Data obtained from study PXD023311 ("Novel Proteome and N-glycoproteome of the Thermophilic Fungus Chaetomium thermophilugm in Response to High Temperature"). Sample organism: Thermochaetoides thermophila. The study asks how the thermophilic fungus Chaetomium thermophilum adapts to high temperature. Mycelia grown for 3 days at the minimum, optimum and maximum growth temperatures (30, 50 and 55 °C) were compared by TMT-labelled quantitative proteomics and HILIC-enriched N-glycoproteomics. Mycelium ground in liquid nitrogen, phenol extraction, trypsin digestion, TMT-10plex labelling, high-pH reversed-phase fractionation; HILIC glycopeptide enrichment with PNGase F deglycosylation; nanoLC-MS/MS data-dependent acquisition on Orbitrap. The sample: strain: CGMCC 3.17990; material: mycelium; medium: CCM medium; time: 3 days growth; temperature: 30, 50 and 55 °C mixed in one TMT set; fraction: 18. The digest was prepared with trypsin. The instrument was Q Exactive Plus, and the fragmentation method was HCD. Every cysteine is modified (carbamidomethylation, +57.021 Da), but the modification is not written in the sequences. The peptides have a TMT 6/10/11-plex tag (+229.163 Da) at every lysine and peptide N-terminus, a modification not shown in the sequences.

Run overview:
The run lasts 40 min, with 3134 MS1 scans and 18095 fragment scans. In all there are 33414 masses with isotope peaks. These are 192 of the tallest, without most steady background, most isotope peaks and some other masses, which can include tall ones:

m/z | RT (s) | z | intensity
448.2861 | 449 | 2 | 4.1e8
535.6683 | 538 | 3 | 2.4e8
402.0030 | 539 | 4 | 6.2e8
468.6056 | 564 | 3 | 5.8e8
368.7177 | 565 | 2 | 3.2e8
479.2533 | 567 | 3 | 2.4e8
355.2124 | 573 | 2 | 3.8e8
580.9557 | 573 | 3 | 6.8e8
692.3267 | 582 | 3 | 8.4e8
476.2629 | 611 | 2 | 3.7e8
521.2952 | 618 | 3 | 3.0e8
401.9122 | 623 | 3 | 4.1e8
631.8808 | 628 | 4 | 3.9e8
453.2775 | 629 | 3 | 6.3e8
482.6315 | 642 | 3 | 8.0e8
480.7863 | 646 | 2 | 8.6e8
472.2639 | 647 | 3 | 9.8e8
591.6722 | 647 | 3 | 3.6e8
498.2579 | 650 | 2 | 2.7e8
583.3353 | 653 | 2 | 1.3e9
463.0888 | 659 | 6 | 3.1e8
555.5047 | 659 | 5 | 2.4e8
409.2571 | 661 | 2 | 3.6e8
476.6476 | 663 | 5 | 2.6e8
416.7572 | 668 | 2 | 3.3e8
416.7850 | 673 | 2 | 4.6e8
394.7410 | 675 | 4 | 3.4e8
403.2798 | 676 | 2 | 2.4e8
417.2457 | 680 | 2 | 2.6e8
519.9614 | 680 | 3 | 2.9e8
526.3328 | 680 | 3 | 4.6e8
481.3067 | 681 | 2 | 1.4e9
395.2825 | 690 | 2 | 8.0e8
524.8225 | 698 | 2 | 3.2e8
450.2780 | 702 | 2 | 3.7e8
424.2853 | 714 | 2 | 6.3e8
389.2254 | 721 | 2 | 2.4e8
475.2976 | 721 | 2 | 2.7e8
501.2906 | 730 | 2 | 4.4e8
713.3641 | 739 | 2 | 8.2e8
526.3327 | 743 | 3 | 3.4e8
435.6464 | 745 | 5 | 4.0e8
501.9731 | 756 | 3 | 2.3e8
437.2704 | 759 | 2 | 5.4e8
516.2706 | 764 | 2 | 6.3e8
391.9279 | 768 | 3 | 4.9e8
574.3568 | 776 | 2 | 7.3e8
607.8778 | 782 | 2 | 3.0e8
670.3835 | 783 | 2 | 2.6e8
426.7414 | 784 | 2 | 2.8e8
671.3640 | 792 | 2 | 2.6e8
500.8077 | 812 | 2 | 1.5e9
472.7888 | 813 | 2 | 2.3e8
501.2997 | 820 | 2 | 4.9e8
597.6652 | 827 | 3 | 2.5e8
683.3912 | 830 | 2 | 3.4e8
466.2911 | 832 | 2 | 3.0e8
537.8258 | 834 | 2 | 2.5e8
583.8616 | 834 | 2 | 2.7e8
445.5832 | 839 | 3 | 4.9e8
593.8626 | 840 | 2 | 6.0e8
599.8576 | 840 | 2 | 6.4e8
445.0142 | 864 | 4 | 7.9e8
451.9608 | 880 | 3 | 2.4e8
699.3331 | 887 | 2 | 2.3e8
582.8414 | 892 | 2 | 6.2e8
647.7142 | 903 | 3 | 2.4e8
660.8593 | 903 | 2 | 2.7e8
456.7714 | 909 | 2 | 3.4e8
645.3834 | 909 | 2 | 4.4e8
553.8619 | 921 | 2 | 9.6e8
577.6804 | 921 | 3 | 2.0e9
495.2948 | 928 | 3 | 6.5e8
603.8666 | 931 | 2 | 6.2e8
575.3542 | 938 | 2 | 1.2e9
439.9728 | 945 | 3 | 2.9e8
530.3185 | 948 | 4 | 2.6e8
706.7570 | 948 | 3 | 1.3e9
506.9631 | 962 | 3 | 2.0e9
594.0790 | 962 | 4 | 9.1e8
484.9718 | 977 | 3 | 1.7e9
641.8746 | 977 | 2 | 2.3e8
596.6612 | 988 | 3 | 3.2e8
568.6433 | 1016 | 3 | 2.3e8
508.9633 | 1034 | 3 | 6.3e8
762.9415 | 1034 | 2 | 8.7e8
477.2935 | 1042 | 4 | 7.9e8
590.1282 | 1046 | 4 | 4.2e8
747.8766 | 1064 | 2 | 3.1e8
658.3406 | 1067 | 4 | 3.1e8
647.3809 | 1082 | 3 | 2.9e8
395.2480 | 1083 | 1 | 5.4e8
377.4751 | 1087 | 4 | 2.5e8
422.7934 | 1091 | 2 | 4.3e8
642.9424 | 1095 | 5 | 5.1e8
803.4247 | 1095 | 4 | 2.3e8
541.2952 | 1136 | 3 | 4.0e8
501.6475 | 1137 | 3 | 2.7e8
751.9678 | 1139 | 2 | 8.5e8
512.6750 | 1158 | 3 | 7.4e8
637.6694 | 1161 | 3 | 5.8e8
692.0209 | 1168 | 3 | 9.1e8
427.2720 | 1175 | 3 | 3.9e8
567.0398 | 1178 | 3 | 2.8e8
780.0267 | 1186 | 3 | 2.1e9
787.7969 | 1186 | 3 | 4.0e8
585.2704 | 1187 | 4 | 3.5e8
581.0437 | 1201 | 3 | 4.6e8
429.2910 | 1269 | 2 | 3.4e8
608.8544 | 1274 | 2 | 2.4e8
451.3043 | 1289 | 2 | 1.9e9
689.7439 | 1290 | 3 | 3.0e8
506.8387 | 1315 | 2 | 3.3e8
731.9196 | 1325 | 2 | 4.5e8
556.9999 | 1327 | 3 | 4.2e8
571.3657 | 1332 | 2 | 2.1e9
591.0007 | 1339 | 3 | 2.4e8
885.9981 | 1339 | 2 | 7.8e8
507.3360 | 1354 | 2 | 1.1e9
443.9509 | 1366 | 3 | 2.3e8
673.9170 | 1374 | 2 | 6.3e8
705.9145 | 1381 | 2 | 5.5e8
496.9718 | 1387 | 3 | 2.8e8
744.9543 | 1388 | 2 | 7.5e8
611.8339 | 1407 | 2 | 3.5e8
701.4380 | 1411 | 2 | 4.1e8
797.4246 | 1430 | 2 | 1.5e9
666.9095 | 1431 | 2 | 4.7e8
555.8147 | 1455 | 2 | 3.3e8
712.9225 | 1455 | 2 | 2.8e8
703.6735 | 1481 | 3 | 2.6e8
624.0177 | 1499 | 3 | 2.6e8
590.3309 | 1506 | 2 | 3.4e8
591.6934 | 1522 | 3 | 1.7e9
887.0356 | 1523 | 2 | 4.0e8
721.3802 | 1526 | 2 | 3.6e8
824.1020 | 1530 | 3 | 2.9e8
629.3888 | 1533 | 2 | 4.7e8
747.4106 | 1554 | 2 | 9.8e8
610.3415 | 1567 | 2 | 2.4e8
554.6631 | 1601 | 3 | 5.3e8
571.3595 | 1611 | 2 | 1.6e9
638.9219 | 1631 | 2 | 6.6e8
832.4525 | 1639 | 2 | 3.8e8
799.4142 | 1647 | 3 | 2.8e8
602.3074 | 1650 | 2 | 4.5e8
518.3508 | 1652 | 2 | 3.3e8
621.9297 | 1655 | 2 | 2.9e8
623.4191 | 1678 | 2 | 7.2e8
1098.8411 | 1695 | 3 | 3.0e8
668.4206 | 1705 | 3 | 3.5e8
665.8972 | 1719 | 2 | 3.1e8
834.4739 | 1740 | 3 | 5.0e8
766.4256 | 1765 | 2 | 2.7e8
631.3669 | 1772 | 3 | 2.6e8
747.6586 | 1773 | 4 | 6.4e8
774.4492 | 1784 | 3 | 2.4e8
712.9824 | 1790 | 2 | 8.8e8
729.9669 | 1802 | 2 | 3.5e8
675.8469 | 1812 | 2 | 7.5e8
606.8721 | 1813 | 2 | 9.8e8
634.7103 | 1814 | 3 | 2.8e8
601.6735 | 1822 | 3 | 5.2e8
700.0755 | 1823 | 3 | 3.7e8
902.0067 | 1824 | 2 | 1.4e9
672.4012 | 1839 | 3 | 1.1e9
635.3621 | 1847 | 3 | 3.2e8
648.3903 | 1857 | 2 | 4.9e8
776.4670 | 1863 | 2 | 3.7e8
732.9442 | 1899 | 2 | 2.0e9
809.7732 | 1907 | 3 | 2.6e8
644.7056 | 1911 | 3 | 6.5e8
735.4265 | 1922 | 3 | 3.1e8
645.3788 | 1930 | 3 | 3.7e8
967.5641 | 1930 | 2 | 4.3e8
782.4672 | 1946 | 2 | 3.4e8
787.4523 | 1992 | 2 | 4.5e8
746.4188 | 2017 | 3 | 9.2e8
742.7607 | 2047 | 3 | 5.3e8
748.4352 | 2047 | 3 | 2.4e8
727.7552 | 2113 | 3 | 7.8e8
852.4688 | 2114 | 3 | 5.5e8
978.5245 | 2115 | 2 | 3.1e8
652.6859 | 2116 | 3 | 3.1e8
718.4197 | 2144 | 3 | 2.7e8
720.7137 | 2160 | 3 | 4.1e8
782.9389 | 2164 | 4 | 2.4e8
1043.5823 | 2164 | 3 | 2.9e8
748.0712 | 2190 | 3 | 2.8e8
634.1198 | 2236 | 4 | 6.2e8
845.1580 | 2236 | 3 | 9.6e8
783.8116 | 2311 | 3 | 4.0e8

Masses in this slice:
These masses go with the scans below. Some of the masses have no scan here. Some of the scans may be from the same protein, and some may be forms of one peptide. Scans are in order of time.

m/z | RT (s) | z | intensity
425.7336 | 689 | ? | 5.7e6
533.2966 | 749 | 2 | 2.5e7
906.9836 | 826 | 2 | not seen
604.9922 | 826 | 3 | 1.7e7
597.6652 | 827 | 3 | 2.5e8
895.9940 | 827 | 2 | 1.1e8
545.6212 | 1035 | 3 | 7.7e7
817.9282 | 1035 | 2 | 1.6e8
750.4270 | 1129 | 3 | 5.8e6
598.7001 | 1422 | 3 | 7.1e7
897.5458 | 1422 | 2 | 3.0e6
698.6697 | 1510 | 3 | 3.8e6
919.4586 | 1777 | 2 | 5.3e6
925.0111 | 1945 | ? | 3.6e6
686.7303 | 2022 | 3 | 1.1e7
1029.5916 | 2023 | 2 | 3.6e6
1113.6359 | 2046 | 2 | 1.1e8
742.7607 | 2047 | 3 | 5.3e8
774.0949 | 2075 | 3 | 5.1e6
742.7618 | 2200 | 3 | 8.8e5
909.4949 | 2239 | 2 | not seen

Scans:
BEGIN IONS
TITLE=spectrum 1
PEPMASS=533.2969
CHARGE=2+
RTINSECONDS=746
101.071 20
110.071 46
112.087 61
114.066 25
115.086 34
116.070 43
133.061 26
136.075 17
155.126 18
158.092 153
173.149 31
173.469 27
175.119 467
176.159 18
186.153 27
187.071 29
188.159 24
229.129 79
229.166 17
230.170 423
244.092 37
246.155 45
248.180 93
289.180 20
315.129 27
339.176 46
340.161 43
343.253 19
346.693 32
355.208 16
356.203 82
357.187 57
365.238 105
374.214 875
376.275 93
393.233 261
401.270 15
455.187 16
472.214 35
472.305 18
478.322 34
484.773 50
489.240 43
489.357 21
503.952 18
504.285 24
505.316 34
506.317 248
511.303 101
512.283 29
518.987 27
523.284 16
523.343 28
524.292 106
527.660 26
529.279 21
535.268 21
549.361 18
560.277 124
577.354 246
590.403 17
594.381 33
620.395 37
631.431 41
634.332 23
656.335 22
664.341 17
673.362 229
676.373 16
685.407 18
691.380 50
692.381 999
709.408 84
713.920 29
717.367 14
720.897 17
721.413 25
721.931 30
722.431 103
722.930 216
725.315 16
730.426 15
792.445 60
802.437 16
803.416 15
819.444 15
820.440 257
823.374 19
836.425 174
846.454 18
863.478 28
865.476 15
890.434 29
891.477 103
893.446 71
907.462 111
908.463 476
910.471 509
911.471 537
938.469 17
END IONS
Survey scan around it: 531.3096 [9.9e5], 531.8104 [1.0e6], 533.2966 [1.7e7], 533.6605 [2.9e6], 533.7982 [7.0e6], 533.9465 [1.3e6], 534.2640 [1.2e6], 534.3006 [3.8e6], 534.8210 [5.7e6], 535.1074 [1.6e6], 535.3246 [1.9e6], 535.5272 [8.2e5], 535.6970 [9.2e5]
Peak assignments: Q immonium (101.071), R-NH3 immonium (112.087), Y immonium (136.075), y1-NH3 (158.092), y1 (175.119), internal AD (187.071), y2-NH3 (229.129), tag ion (230.170), internal DQ (244.092), y2 (246.155), internal ADQ (315.129), y3-H2O (356.203), y3-NH3 (357.187), a1 (365.238), y3 (374.214), b1 (393.233), y4-NH3 (472.214), a2 (478.322), y4 (489.240), b2 (506.317), precursor-H2O(2+) (524.292), a3 (549.361), y5 (560.277), b3 (577.354), y6-NH3 (656.335), y6 (673.362), b4 (692.381), a5 (792.445), b5-NH3 (803.416), b5 (820.440), a6 (863.478), b6 (891.477)
Match: YLADQAR - very high
Source protein: NADH dehydrogenase [ubiquinone] 1 alpha subcomplex subunit 13 (CTHT_0049240, G0SB83, Chaetomium thermophilum)

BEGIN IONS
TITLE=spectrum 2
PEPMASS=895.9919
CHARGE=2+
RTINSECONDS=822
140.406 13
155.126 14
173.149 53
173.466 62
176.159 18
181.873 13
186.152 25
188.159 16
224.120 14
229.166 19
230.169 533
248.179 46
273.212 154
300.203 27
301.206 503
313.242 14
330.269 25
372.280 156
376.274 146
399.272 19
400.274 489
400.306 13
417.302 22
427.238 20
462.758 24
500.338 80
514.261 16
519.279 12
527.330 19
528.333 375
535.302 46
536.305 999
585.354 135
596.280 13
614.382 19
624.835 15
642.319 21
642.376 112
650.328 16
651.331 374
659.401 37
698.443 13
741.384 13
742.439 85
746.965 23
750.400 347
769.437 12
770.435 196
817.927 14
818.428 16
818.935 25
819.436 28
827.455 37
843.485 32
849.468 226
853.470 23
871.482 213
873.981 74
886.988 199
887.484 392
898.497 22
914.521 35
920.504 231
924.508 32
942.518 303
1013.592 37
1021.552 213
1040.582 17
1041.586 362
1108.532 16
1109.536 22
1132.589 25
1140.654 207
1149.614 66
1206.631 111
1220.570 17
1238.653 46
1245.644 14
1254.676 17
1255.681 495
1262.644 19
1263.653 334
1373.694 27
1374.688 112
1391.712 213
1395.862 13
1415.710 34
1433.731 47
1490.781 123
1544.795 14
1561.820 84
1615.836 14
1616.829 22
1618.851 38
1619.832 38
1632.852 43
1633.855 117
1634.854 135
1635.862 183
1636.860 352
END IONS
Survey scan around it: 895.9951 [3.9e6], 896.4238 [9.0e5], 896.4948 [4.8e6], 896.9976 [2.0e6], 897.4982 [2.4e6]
Peak assignments: tag ion (230.169), a1 (273.212), b1 (301.206), a2 (372.280), y1 (376.274), b2 (400.274), a3 (500.338), y2-NH3 (519.279), b3 (528.333), y2 (536.305), b4 (585.354), a5 (614.382), b5 (642.376), y3 (651.331), a6 (742.439), y4 (750.400), b6 (770.435), a7 (843.485), y5 (849.468), b7-H2O (853.470), b7 (871.482), precursor-H2O(2+) (886.988), precursor-NH3(2+) (887.484), a8 (914.521), y6 (920.504), b8-H2O (924.508), b8 (942.518), a9 (1013.592), y7 (1021.552), b9 (1041.586), y8-NH3 (1132.589), b10 (1140.654), y8 (1149.614), y9 (1206.631), b11-NH3 (1238.653), y10-H2O (1245.644), b11 (1255.681), y10 (1263.653), y11-H2O (1373.694), y11-NH3 (1374.688), y11 (1391.712), b12 (1415.710), y12 (1490.781)
Match: AVQGGQTAVVDCK - very high
Source protein: Putative thiamin pyrophosphate binding protein (CTHT_0021400, G0S3I7, Chaetomium thermophilum)

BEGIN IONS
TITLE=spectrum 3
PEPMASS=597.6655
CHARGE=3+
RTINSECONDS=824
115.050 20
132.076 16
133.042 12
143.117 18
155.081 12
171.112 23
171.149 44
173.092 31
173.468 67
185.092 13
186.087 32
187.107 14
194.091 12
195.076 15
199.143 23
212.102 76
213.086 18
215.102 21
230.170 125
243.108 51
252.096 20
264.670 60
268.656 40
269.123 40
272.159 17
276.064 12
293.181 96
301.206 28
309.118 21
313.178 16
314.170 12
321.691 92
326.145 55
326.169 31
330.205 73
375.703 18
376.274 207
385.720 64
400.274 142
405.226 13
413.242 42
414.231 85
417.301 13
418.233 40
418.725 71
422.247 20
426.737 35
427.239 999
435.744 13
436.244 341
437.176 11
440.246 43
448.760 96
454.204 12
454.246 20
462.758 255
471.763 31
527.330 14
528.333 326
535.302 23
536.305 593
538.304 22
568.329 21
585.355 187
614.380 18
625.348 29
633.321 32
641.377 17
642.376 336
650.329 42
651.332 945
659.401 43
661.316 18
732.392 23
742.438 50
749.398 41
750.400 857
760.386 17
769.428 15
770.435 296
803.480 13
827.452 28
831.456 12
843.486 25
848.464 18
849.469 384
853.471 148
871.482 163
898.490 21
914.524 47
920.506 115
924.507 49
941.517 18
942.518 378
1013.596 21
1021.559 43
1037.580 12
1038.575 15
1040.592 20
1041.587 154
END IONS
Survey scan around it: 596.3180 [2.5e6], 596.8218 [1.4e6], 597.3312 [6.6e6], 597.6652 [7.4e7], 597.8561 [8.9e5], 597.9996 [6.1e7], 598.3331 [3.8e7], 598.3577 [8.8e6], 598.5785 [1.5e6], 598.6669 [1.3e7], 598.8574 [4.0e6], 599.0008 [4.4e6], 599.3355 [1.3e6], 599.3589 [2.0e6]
The same neutral mass as scan 2, in a different charge state and at about the same time. Shared peaks include scan 2's b9, y1, y2, y3, y4, y5, y6 and y7.
Peak assignments: internal GG (115.050), C(cam) immonium (133.042), internal AV-CO (143.117), internal TA-H2O (155.081), internal AV (171.112), internal VV-CO (171.149), internal TA (173.092), internal QG (186.087), internal VD-CO (187.107), internal VV (199.143), internal VD (215.102), tag ion (230.170), internal QGG (243.108), y2(2+) (268.656), internal TAV (272.159), internal DC (276.064), b1 (301.206), internal VVD (314.170), y3(2+) (326.169), y4(2+) (375.703), y1 (376.274), b2 (400.274), b3 (528.333), y2 (536.305), b4-NH3 (568.329), b4 (585.355), a5 (614.380), b5-NH3 (625.348), y3-H2O (633.321), b5 (642.376), y3 (651.332), y4-H2O (732.392), a6 (742.438), y4 (750.400), b6 (770.435), y5-H2O (831.456), a7 (843.486), y5 (849.469), b7-H2O (853.471), b7 (871.482), a8 (914.524), y6 (920.506), b8-H2O (924.507), b8 (942.518), a9 (1013.596), y7 (1021.559), b9 (1041.587)
Match: AVQGGQTAVVDCK - very high
Source protein: Putative thiamin pyrophosphate binding protein (CTHT_0021400, G0S3I7, Chaetomium thermophilum)

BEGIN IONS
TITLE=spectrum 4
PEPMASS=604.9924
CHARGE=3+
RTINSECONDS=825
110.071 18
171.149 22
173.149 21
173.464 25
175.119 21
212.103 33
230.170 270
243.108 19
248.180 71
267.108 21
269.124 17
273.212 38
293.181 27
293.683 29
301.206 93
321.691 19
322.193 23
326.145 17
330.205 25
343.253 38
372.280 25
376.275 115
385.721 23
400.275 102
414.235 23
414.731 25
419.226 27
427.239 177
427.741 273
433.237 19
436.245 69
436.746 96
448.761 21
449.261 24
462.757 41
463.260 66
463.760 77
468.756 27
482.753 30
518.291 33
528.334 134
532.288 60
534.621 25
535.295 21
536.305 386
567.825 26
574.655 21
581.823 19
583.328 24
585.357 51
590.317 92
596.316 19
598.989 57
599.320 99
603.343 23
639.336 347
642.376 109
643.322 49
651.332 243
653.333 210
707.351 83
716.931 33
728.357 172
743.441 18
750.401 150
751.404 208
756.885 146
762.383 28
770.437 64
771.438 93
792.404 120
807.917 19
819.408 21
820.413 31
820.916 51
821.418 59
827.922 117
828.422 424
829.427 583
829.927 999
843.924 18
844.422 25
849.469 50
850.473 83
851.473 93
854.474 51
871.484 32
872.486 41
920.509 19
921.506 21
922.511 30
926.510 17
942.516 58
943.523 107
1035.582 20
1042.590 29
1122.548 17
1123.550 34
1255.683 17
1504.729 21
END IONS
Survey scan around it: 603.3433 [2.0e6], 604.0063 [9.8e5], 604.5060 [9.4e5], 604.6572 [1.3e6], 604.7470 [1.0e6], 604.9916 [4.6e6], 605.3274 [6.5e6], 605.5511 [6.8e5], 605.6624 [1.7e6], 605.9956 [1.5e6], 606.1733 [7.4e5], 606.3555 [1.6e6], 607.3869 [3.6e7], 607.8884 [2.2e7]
Peak assignments: no ion series assigned
Match: no confident match

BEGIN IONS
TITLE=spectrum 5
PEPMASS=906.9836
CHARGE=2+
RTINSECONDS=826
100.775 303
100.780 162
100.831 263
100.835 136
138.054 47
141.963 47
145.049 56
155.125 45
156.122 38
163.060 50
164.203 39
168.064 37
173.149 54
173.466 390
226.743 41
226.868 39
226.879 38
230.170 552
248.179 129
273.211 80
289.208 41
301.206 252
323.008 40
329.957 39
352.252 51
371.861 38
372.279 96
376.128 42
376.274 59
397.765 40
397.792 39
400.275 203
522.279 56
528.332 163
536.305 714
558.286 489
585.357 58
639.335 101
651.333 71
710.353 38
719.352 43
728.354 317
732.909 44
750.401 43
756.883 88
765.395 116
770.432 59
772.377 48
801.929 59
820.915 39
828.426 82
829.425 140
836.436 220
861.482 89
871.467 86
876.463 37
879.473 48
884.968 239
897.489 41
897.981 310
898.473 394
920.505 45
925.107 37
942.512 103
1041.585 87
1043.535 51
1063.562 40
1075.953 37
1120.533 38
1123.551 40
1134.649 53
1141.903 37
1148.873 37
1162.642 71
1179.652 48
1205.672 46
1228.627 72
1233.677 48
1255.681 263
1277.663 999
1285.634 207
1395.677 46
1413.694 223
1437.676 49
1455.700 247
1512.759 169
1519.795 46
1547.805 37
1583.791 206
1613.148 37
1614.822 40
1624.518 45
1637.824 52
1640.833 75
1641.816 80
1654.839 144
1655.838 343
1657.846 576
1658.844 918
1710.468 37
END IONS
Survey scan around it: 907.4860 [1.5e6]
Peak assignments: no ion series assigned
Match: unidentified

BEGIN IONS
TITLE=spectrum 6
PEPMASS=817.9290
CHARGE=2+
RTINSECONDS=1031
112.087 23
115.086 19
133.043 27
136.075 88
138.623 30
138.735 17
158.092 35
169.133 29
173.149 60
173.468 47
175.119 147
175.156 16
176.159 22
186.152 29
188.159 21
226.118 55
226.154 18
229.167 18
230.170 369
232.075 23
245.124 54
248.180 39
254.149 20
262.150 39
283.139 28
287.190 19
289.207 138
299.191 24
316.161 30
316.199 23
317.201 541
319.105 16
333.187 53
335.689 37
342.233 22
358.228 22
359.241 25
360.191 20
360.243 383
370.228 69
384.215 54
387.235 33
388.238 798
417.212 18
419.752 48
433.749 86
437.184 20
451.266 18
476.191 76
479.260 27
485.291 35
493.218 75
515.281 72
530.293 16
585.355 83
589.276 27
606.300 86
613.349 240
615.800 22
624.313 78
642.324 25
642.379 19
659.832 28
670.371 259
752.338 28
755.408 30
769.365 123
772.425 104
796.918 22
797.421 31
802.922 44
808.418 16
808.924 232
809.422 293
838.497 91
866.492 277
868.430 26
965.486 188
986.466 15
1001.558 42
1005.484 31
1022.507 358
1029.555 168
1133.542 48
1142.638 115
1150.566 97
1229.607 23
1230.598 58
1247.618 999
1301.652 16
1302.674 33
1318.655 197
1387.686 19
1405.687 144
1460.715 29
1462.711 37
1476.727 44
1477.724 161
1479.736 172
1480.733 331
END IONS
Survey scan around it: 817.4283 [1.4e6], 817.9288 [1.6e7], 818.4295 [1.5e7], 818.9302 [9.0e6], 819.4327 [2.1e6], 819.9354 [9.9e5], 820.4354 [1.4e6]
Peak assignments: R-NH3 immonium (112.087), C(cam) immonium (133.043), Y immonium (136.075), y1-NH3 (158.092), y1 (175.119), internal PQ (226.118), tag ion (230.170), internal CA (232.075), y2-NH3 (245.124), internal GPV (254.149), y2 (262.150), internal PQG (283.139), a1 (289.207), y3-NH3 (316.161), b1 (317.201), internal CAS (319.105), y3 (333.187), internal PVY (360.191), a2 (360.243), b2-H2O (370.228), b2 (388.238), internal GPVY (417.212), internal YLC (437.184), y4-NH3 (476.191), internal PQGPV (479.260), b3 (485.291), y4 (493.218), a4 (585.355), y5-NH3 (589.276), y5 (606.300), b4 (613.349), y11-NH3(2+) (615.800), y11(2+) (624.313), internal PQGPVY (642.324), a5 (642.379), y12(2+) (659.832), b5 (670.371), y6-NH3 (752.338), y6 (769.365), precursor-H2O(2+) (808.924), precursor-NH3(2+) (809.422), a7 (838.497), b7 (866.492), y7 (868.430), y8 (965.486), a8 (1001.558), y9-NH3 (1005.484), y9 (1022.507), b8 (1029.555), y10-NH3 (1133.542), b9 (1142.638), y10 (1150.566), y11-H2O (1229.607), y11-NH3 (1230.598), y11 (1247.618), b10 (1302.674), y12 (1318.655)
Match: SAPQGPVYLCASR - very high
Source protein: Putative thiamin pyrophosphate binding protein (CTHT_0021400, G0S3I7, Chaetomium thermophilum)

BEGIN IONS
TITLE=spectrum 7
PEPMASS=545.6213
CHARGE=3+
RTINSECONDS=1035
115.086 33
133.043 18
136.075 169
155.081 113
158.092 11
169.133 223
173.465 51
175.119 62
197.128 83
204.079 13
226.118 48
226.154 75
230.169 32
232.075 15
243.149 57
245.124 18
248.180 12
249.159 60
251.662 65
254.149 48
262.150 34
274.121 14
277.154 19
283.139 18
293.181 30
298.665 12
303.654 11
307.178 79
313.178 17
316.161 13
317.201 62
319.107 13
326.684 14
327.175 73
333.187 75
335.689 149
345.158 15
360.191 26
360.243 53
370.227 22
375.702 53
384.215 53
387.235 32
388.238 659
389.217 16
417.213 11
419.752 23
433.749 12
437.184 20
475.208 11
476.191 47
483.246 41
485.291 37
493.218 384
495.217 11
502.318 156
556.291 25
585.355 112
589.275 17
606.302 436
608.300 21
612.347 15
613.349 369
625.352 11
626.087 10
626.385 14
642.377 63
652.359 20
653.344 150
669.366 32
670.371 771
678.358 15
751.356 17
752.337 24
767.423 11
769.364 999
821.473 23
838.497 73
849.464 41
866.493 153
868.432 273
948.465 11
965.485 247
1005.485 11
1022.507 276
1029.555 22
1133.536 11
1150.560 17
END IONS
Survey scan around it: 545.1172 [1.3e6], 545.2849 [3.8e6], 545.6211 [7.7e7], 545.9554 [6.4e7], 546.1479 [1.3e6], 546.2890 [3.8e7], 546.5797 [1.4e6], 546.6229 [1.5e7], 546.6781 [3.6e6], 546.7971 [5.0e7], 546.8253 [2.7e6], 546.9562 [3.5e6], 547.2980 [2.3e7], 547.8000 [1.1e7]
The same neutral mass as scan 6, at another charge and at about the same time. The peaks in common include that scan's y3, y4, y5, y6, y7, y8, y9 and y10.
Peak assignments: C(cam) immonium (133.043), Y immonium (136.075), internal GP (155.081), y1-NH3 (158.092), internal PV-CO (169.133), y1 (175.119), internal PV (197.128), internal CA-CO (204.079), internal PQ (226.118), tag ion (230.169), internal CA (232.075), y2-NH3 (245.124), internal YL-CO (249.159), internal GPV (254.149), y2 (262.150), internal LC (274.121), internal YL (277.154), internal PQG (283.139), y5(2+) (303.654), y3-NH3 (316.161), b1 (317.201), internal CAS (319.107), y3 (333.187), internal LCA (345.158), internal PVY (360.191), a2 (360.243), b2-H2O (370.227), b2 (388.238), internal GPVY (417.213), internal YLC (437.184), y4-H2O (475.208), y4-NH3 (476.191), y8(2+) (483.246), b3 (485.291), y4 (493.218), a4 (585.355), y5-NH3 (589.275), y5 (606.302), b4 (613.349), a5 (642.377), b5-H2O (652.359), b5-NH3 (653.344), b5 (670.371), y6-H2O (751.356), y6-NH3 (752.337), b6 (767.423), y6 (769.364), a7 (838.497), b7-NH3 (849.464), b7 (866.493), y7 (868.432), y8-NH3 (948.465), y8 (965.485), y9-NH3 (1005.485), y9 (1022.507), b8 (1029.555), y10-NH3 (1133.536), y10 (1150.560)
Match: SAPQGPVYLCASR - very high
Source protein: Putative thiamin pyrophosphate binding protein (CTHT_0021400, G0S3I7, Chaetomium thermophilum)

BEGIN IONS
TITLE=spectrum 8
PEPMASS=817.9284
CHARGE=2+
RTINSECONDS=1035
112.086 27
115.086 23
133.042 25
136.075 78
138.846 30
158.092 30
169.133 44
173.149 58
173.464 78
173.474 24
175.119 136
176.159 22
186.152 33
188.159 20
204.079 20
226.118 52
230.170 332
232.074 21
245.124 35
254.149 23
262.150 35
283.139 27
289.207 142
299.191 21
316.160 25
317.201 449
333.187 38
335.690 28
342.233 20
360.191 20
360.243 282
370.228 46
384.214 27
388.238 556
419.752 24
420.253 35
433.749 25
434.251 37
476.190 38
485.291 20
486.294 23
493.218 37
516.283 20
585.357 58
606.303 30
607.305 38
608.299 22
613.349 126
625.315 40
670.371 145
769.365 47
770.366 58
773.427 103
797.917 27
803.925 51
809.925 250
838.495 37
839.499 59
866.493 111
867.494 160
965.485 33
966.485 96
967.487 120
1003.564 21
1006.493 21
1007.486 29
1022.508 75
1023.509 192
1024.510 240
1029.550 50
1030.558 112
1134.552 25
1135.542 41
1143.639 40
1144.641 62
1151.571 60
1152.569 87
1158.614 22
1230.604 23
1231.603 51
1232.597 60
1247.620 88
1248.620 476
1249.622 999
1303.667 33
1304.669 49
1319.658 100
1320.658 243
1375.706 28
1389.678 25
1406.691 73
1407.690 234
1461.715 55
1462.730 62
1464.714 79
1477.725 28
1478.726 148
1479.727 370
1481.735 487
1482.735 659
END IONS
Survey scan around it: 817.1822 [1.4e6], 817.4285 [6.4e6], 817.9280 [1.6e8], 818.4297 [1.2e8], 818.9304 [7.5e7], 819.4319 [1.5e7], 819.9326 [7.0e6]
Same neutral mass as scan 7, at another charge and at about the same time. Shared peaks include that scan's y1, y2, y3, y4, y5, y6, y8 and y9.
Peak assignments: R-NH3 immonium (112.086), C(cam) immonium (133.042), Y immonium (136.075), y1-NH3 (158.092), y1 (175.119), tag ion (230.170), y2-NH3 (245.124), internal GPV (254.149), y2 (262.150), internal PQG (283.139), a1 (289.207), y3-NH3 (316.160), b1 (317.201), y3 (333.187), internal PVY (360.191), a2 (360.243), b2-H2O (370.228), b2 (388.238), y4-NH3 (476.190), b3 (485.291), y4 (493.218), a4 (585.357), y5 (606.303), b4 (613.349), b5 (670.371), y6 (769.365), a7 (838.495), b7 (866.493), y8 (965.485), y9 (1022.508), b8 (1029.550), y11 (1247.620)
Match: SAPQGPVYLCASR - very high
Source protein: Putative thiamin pyrophosphate binding protein (CTHT_0021400, G0S3I7, Chaetomium thermophilum)

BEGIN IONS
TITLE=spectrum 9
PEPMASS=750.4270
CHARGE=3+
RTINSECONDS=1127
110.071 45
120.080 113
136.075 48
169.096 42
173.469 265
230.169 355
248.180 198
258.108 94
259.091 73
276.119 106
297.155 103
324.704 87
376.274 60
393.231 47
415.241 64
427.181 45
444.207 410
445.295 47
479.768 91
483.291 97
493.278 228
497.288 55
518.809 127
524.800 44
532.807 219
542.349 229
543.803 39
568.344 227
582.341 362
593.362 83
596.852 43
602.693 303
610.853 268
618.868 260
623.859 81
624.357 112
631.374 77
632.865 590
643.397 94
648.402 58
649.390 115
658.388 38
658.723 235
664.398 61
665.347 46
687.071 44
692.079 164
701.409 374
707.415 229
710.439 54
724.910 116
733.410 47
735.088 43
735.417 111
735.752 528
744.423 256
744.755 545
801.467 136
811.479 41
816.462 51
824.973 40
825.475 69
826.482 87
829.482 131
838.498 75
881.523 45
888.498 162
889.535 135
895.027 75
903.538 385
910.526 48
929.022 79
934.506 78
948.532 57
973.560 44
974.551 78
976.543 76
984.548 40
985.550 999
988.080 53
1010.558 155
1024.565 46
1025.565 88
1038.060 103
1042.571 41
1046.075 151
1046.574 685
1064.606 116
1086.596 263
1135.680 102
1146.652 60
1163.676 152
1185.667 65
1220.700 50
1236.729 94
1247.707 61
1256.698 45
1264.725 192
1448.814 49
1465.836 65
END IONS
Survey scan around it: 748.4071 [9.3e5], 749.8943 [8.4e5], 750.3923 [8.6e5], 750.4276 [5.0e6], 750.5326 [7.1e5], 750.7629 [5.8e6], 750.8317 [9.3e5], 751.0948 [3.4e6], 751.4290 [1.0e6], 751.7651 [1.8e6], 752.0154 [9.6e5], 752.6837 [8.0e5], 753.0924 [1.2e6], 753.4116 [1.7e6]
Peak assignments: F immonium (120.080), Y immonium (136.075), internal PA (169.096), tag ion (230.169), y2-H2O (258.108), y2-NH3 (259.091), y2 (276.119), internal PAQ (297.155), b3(2+) (324.704), b1 (393.231), b5-NH3(2+) (415.241), y4-NH3 (427.181), y4 (444.207), internal SK (445.295), y7(2+) (493.278), b6(2+) (497.288), b7(2+) (532.807), internal PSK (542.349), y8(2+) (543.803), b8(2+) (582.341), b9-H2O(2+) (623.859), b9-NH3(2+) (624.357), b3-NH3 (631.374), b9(2+) (632.865), internal TPSK (643.397), b3 (648.402), internal PSKPA (710.439), b11(2+) (724.910), precursor-H2O(3+) (744.423), precursor-NH3(3+) (744.755), y5 (801.467), b5-NH3 (829.482), internal PSKPAQ (838.498), y6 (888.498), b12-NH3(2+) (895.027), b12(2+) (903.538), y15(2+) (929.022), b6-NH3 (976.543), y7 (985.550), b7 (1064.606), y8 (1086.596), a8 (1135.680), b8-NH3 (1146.652), b8 (1163.676), y9 (1185.667), a9 (1236.729), b9-NH3 (1247.707), y10 (1256.698), b9 (1264.725), b11 (1448.814)
Match: YVRPTFAVTPSKPAQE - very high
Source protein: NADH dehydrogenase [ubiquinone] 1 alpha subcomplex subunit 13 (CTHT_0049240, G0SB83, Chaetomium thermophilum)

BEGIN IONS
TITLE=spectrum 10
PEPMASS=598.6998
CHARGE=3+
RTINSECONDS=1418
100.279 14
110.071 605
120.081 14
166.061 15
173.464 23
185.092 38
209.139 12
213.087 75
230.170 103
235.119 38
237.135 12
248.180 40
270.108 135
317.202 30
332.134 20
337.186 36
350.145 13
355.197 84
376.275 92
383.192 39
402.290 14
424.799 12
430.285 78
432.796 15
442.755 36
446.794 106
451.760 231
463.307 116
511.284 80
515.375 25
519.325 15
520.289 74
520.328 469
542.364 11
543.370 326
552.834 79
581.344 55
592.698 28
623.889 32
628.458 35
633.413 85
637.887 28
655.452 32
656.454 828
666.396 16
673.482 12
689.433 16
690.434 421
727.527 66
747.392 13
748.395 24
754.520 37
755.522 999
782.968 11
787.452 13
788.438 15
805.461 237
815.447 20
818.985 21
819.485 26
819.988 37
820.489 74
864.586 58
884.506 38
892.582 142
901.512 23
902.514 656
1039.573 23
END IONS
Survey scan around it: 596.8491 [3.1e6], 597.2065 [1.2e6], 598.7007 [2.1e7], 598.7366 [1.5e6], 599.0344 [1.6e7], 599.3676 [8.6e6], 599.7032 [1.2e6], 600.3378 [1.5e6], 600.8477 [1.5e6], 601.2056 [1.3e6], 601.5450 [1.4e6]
Peak assignments: H immonium (110.071), internal PD-CO (185.092), internal VH-CO (209.139), internal PD (213.087), tag ion (230.170), internal HP (235.119), internal VH (237.135), internal PDG (270.108), b1 (317.202), internal HPD (350.145), y1 (376.275), internal PDGL (383.192), a2 (402.290), b2 (430.285), y7-H2O(2+) (442.755), b6(2+) (446.794), y7(2+) (451.760), y2 (463.307), y8-H2O(2+) (511.284), a3 (515.375), y8(2+) (520.289), y3 (520.328), b3 (543.370), b8(2+) (552.834), b9(2+) (581.344), precursor-H2O(3+) (592.698), a4 (628.458), y4 (633.413), b10(2+) (637.887), b4 (656.454), b11(2+) (666.396), y5 (690.434), a5 (727.527), b5 (755.522), y6-H2O (787.452), y6-NH3 (788.438), y6 (805.461), a6 (864.586), y7-H2O (884.506), b6 (892.582), y7 (902.514), y8 (1039.573)
Match: SLLLVHPDGLGSK - very high
Source protein: Putative thiamin pyrophosphate binding protein (CTHT_0021400, G0S3I7, Chaetomium thermophilum)

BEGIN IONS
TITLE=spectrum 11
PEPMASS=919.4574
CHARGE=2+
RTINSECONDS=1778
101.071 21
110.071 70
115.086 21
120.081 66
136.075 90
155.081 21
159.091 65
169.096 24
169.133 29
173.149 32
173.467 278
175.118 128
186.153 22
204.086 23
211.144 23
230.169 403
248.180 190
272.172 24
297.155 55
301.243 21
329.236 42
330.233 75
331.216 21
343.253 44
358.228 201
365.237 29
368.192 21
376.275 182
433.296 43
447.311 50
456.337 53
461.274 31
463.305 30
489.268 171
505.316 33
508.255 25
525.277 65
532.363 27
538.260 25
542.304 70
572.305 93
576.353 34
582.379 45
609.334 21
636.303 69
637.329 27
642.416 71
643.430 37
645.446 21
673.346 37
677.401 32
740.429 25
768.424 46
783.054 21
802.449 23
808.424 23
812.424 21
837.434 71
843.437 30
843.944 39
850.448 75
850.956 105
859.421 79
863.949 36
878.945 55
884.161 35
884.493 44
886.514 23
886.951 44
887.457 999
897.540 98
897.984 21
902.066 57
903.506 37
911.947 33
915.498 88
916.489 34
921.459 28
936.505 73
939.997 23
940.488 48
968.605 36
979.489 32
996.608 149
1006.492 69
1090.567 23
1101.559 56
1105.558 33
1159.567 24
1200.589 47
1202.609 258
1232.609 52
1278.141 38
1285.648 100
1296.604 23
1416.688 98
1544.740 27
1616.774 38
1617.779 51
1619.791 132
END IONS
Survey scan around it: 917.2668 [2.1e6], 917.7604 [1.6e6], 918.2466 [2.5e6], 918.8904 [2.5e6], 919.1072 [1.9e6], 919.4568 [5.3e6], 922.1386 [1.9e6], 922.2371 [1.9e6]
Peak assignments: Q immonium (101.071), F immonium (120.081), W immonium (159.091), y1 (175.118), tag ion (230.169), internal PAQ (297.155), a1 (330.233), b1 (358.228), internal PAQA (368.192), a2 (461.274), b2 (489.268), y5-NH3 (525.277), y5 (542.304), b3-CH4SO (572.305), b3 (636.303), y6 (673.346), b5-CH4SO (768.424), y7 (859.421), precursor-CH4SO(2+) (887.457), b6-CH4SO (915.498), b6 (979.489), y8 (1006.492), y9 (1105.558), y10 (1202.609), b8-CH4SO (1232.609), y11-CH4SO (1285.648), b8 (1296.604), y12-CH4SO (1416.688)
Match: QMM[Oxidation]PVFWMPAQAR - very high
Source protein: Putative thiamin pyrophosphate binding protein (CTHT_0021400, G0S3I7, Chaetomium thermophilum)

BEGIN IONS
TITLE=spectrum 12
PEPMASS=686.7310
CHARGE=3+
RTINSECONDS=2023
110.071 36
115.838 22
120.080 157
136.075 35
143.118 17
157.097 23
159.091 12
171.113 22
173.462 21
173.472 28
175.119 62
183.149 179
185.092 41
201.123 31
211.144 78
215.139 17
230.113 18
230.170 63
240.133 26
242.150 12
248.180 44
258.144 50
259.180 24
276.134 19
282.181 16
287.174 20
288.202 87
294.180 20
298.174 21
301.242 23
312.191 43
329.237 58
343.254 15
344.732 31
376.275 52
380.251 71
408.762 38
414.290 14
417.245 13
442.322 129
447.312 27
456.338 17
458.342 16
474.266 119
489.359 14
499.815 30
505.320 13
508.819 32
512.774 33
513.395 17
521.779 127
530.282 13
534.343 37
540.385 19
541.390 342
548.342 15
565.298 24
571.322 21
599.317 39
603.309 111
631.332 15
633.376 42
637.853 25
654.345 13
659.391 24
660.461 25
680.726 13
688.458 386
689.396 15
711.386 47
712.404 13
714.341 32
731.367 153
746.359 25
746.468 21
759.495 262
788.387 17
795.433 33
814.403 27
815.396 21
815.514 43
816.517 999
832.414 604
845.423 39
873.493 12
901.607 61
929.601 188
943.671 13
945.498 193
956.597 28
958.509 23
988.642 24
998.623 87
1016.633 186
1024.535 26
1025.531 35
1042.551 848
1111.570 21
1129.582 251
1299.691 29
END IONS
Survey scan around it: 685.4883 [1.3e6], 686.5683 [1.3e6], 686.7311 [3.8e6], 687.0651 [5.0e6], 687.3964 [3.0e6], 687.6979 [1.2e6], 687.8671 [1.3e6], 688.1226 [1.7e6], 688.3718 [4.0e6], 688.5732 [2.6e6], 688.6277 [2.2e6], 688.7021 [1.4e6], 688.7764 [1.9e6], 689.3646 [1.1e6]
Peak assignments: F immonium (120.080), internal GL-CO (143.118), internal SP-CO (157.097), internal GL (171.113), y1 (175.119), internal PI-CO (183.149), internal SP (185.092), internal LS (201.123), internal PI (211.144), internal IT (215.139), internal TQ (230.113), tag ion (230.170), internal GLS-H2O (240.133), internal AGL (242.150), internal GLS (258.144), internal FAG (276.134), y2 (288.202), internal PIT-H2O (294.180), internal LSP (298.174), a1 (301.242), internal PIT (312.191), b1 (329.237), y3 (417.245), b2 (442.322), y4 (474.266), y9-H2O(2+) (512.774), a3 (513.395), y9(2+) (521.779), b3 (541.390), y10(2+) (565.298), y5 (603.309), a4 (660.461), precursor-H2O(3+) (680.726), b4 (688.458), y6-NH3 (714.341), y6 (731.367), b5 (759.495), y7-H2O (814.403), y7-NH3 (815.396), b6 (816.517), y7 (832.414), a7 (901.607), b7 (929.601), y8 (945.498), a8 (988.642), b8-H2O (998.623), b8 (1016.633), y9-H2O (1024.535), y9-NH3 (1025.531), y9 (1042.551), y10-H2O (1111.570), y10 (1129.582), y12 (1299.691)
Match: VLVFAGLSPITQEGELR - very high
Source protein: Putative thiamin pyrophosphate binding protein (CTHT_0021400, G0S3I7, Chaetomium thermophilum)

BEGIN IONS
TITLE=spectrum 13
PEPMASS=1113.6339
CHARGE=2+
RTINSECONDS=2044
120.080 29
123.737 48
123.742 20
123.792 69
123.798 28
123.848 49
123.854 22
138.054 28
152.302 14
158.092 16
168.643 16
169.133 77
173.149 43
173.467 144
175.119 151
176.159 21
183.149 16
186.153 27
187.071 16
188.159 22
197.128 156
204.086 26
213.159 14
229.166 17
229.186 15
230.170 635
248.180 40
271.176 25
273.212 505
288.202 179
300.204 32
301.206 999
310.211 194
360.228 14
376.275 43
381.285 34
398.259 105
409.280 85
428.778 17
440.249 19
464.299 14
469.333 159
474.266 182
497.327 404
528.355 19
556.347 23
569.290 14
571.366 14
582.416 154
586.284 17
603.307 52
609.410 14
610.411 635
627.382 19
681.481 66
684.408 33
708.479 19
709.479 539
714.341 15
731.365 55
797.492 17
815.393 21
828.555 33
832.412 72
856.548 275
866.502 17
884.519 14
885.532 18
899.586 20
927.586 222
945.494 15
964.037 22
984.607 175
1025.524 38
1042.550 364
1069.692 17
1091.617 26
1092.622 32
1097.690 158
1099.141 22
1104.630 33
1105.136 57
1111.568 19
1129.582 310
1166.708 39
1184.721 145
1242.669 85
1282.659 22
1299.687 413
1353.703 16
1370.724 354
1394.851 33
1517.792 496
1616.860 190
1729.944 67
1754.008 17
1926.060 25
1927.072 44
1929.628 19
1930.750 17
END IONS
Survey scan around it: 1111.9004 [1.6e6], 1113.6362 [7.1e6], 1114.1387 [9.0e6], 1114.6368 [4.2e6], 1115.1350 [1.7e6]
Relative to scan 12, this peptide measures about 168.08 Da heavier. Recurring here: that scan's y4, y5, y6, y7, y8, y9, y10 and y12. Shifted by that mass: scan 12's b1 to 497.327 (b3 here), b2 to 610.411 (b4 here), b3 to 709.479 (b5 here), b4 to 856.548 (b6 here), b5 to 927.586 (b7 here).
Peak assignments: F immonium (120.080), y1-NH3 (158.092), internal PV-CO (169.133), y1 (175.119), internal EG (187.071), internal PV (197.128), internal VL (213.159), tag ion (230.170), y2-NH3 (271.176), a1 (273.212), y2 (288.202), b1 (301.206), internal PVL (310.211), internal LVF (360.228), b2 (398.259), internal PVLV (409.280), internal PITQ (440.249), a3 (469.333), y4 (474.266), b3 (497.327), internal PVLVF (556.347), internal PITQE (569.290), a4 (582.416), y5-NH3 (586.284), y5 (603.307), b4 (610.411), internal PVLVFA (627.382), a5 (681.481), b5 (709.479), y6-NH3 (714.341), y6 (731.365), y7-NH3 (815.393), a6 (828.555), y7 (832.412), b6 (856.548), a7 (899.586), b7 (927.586), y8 (945.494), b8 (984.607), y9-NH3 (1025.524), y9 (1042.550), a9 (1069.692), b9 (1097.690), precursor-H2O(2+) (1104.630), precursor-H2O(2+) 13C (1105.136), y10-H2O (1111.568), y10 (1129.582), b10-H2O (1166.708), b10 (1184.721), y11 (1242.669), y12-NH3 (1282.659), y12 (1299.687), y13-NH3 (1353.703), y13 (1370.724), b12 (1394.851), y14 (1517.792), y15 (1616.860), y16 (1729.944), y18 (1926.060), y18 13C (1927.072)
Match: APVLVFAGLSPITQEGELR - very high
Source protein: Putative thiamin pyrophosphate binding protein (CTHT_0021400, G0S3I7, Chaetomium thermophilum)

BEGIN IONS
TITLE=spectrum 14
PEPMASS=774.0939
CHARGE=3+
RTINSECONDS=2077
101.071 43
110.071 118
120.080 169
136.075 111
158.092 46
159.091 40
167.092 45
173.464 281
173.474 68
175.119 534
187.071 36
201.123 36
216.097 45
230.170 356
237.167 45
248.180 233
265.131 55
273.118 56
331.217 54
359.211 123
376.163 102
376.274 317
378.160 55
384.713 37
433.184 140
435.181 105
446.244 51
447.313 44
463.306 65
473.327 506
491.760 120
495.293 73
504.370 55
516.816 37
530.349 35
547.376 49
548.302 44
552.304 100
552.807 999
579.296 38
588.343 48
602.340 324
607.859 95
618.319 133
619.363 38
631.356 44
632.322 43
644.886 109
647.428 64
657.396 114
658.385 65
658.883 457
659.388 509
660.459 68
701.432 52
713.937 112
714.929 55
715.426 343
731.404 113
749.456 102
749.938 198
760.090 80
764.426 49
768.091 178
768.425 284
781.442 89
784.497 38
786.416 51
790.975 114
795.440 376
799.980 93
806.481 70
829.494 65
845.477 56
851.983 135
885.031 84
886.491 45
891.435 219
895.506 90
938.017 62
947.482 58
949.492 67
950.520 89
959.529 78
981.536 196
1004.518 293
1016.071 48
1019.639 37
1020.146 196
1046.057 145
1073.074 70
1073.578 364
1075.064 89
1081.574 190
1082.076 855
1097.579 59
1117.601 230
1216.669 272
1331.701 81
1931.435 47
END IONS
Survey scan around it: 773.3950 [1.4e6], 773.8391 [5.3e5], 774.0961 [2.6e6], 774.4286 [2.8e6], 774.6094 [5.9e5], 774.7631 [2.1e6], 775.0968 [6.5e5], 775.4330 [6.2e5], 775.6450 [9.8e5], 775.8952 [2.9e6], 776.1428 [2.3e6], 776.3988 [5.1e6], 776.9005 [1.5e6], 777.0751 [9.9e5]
Peak assignments: Q immonium (101.071), y1-NH3 (158.092), W immonium (159.091), y1 (175.119), internal IS (201.123), internal SQ (216.097), tag ion (230.170), y2-NH3 (273.118), a1 (331.217), b1 (359.211), b2 (446.244), b4(2+) (495.293), b5(2+) (552.807), b6(2+) (602.340), y5 (618.319), b3 (632.322), b7(2+) (658.883), b7(2+) 13C (659.388), b8(2+) (715.426), y6 (731.404), precursor-H2O(3+) (768.091), precursor-NH3(3+) (768.425), b9(2+) (795.440), b10(2+) (851.983), b11-H2O(2+) (886.491), y7 (891.435), b11(2+) (895.506), y13(2+) (938.017), b12-H2O(2+) (950.520), b12(2+) (959.529), y14(2+) (981.536), y8 (1004.518), b13(2+) (1016.071), b14(2+) (1073.578), y9 (1117.601), y10 (1216.669), y11 (1331.701)
Match: ESWKDVLLCISQLDR - very high
Source protein: SEC7 domain-containing protein (CTHT_0032010, G0S4X5, Chaetomium thermophilum)

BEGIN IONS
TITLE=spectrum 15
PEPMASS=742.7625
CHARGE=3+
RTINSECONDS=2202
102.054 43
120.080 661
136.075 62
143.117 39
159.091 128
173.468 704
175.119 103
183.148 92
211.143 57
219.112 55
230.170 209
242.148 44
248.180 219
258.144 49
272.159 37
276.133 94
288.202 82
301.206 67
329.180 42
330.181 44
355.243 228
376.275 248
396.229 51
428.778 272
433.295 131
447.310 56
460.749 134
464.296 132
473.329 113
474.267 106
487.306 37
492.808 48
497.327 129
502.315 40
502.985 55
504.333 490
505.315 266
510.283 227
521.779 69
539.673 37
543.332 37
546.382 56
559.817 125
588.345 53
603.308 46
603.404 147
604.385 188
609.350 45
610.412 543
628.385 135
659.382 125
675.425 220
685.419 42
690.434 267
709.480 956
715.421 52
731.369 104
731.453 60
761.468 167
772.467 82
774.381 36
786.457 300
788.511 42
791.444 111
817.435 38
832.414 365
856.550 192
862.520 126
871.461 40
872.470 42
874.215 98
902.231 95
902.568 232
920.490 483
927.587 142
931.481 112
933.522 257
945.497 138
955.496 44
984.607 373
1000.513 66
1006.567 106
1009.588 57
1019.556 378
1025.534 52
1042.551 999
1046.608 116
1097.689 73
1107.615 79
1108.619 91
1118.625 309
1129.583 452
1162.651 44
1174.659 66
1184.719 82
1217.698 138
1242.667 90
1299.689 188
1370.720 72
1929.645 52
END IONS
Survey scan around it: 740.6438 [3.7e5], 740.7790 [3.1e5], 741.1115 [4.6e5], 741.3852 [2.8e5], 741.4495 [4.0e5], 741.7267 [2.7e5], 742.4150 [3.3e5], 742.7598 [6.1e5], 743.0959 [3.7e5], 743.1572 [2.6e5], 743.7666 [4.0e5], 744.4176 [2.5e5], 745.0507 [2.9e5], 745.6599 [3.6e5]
The same neutral mass as scan 13, at another charge, but 3 min later. The peaks in common include scan 13's y6, y7, y8, y9, y10, y11, y12 and y13.
Peak assignments: E immonium (102.054), F immonium (120.080), y1 (175.119), tag ion (230.170), internal AGL (242.148), internal GLS (258.144), internal FAG (276.133), y2 (288.202), b1 (301.206), internal AGLS (329.180), y4 (474.267), b3 (497.327), y9(2+) (521.779), y5 (603.308), b4 (610.412), b5 (709.480), y6 (731.369), y7 (832.414), b6 (856.550), b7 (927.587), y8 (945.497), b8 (984.607), y9 (1042.551), b9 (1097.689), y10 (1129.583), b10 (1184.719), y11 (1242.667), y12 (1299.689), y13 (1370.720)
Match: APVLVFAGLSPITQEGELR - very high
Source protein: Putative thiamin pyrophosphate binding protein (CTHT_0021400, G0S3I7, Chaetomium thermophilum)

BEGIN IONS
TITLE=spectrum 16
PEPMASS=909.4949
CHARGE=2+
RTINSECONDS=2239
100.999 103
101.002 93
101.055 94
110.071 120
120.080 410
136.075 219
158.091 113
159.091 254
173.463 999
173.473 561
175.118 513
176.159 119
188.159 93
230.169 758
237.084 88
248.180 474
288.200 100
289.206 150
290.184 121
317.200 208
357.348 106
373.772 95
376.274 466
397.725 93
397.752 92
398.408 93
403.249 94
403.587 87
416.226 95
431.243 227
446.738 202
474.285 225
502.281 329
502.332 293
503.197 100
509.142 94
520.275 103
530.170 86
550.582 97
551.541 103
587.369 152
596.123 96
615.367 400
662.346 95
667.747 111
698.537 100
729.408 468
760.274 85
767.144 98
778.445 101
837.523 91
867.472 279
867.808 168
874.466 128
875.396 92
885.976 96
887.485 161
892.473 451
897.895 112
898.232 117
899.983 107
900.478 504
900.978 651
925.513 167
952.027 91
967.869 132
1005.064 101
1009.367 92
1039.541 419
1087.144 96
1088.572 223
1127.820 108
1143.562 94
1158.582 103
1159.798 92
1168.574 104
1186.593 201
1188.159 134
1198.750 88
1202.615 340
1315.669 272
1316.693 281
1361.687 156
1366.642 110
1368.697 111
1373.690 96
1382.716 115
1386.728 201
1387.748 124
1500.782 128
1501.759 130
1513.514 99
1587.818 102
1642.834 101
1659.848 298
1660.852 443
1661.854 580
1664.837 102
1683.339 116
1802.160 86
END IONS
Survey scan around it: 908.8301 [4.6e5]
Peak assignments: F immonium (120.080), Y immonium (136.075), y1-NH3 (158.091), y1 (175.118), tag ion (230.169), y2 (288.200), a1 (289.206), b1 (317.200), a2 (403.249), b2 (431.243), a3 (474.285), b3 (502.281), y4 (502.332), a4 (587.369), b4 (615.367), b5 (729.408), y6 (778.445), b6-H2O (874.466), b6 (892.473), precursor-H2O(2+) (899.983), precursor-NH3(2+) (900.478), precursor-NH3(2+) 13C (900.978), y7 (925.513), b7 (1039.541), y8 (1088.572), b8 (1186.593), y9 (1202.615), y11 (1386.728), y12 (1500.782)
Match: SNALNYFFETLLR isolated at M+1 - very high
Source protein: SEC7 domain-containing protein (CTHT_0032010, G0S4X5, Chaetomium thermophilum)

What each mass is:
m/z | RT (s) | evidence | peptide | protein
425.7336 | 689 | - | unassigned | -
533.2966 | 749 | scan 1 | YLADQAR | NADH dehydrogenase [ubiquinone] 1 alpha subcomplex subunit 13 (G0SB83)
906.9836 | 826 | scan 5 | unassigned | -
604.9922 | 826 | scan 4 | unassigned | -
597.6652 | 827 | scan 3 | AVQGGQTAVVDCK | Putative thiamin pyrophosphate binding protein (G0S3I7)
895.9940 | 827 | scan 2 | AVQGGQTAVVDCK | Putative thiamin pyrophosphate binding protein (G0S3I7)
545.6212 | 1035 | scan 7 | SAPQGPVYLCASR | Putative thiamin pyrophosphate binding protein (G0S3I7)
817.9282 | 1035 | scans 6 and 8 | SAPQGPVYLCASR | Putative thiamin pyrophosphate binding protein (G0S3I7)
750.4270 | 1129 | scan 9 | YVRPTFAVTPSKPAQE | NADH dehydrogenase [ubiquinone] 1 alpha subcomplex subunit 13 (G0SB83)
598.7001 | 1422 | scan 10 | SLLLVHPDGLGSK | Putative thiamin pyrophosphate binding protein (G0S3I7)
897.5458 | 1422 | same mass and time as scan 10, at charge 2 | SLLLVHPDGLGSK | Putative thiamin pyrophosphate binding protein (G0S3I7)
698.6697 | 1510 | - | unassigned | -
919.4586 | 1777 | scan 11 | QMM[Oxidation]PVFWMPAQAR | Putative thiamin pyrophosphate binding protein (G0S3I7)
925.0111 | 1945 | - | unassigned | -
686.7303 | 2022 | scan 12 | VLVFAGLSPITQEGELR | Putative thiamin pyrophosphate binding protein (G0S3I7)
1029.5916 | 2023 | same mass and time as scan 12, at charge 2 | VLVFAGLSPITQEGELR | Putative thiamin pyrophosphate binding protein (G0S3I7)
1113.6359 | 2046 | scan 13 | APVLVFAGLSPITQEGELR | Putative thiamin pyrophosphate binding protein (G0S3I7)
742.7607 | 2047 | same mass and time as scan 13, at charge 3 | APVLVFAGLSPITQEGELR | Putative thiamin pyrophosphate binding protein (G0S3I7)
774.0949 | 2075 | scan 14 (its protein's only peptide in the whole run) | ESWKDVLLCISQLDR | SEC7 domain-containing protein (G0S4X5) (rests on one peptide)
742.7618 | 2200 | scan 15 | APVLVFAGLSPITQEGELR | Putative thiamin pyrophosphate binding protein (G0S3I7)
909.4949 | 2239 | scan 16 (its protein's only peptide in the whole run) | SNALNYFFETLLR isolated at M+1 | SEC7 domain-containing protein (G0S4X5) (rests on one peptide)

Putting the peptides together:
- Scans 1 and 9: 2 peptides of NADH dehydrogenase [ubiquinone] 1 alpha subcomplex subunit 13 (CTHT_0049240, G0SB83, Chaetomium thermophilum). These scans cover residues 83-89 and 106-121 of its 121 residues.
- Scans 2, 3, 6, 7, 8, 10, 11, 12, 13 and 15: 6 peptides of Putative thiamin pyrophosphate binding protein (CTHT_0021400, G0S3I7, Chaetomium thermophilum). These scans cover residues 208-226, 275-287, 425-437, 621-633 and 682-694 of its 699 residues.
- Scans 14 and 16: 2 peptides of SEC7 domain-containing protein (CTHT_0032010, G0S4X5, Chaetomium thermophilum). These scans cover residues 987-1001 and 1362-1374 of its 1861 residues.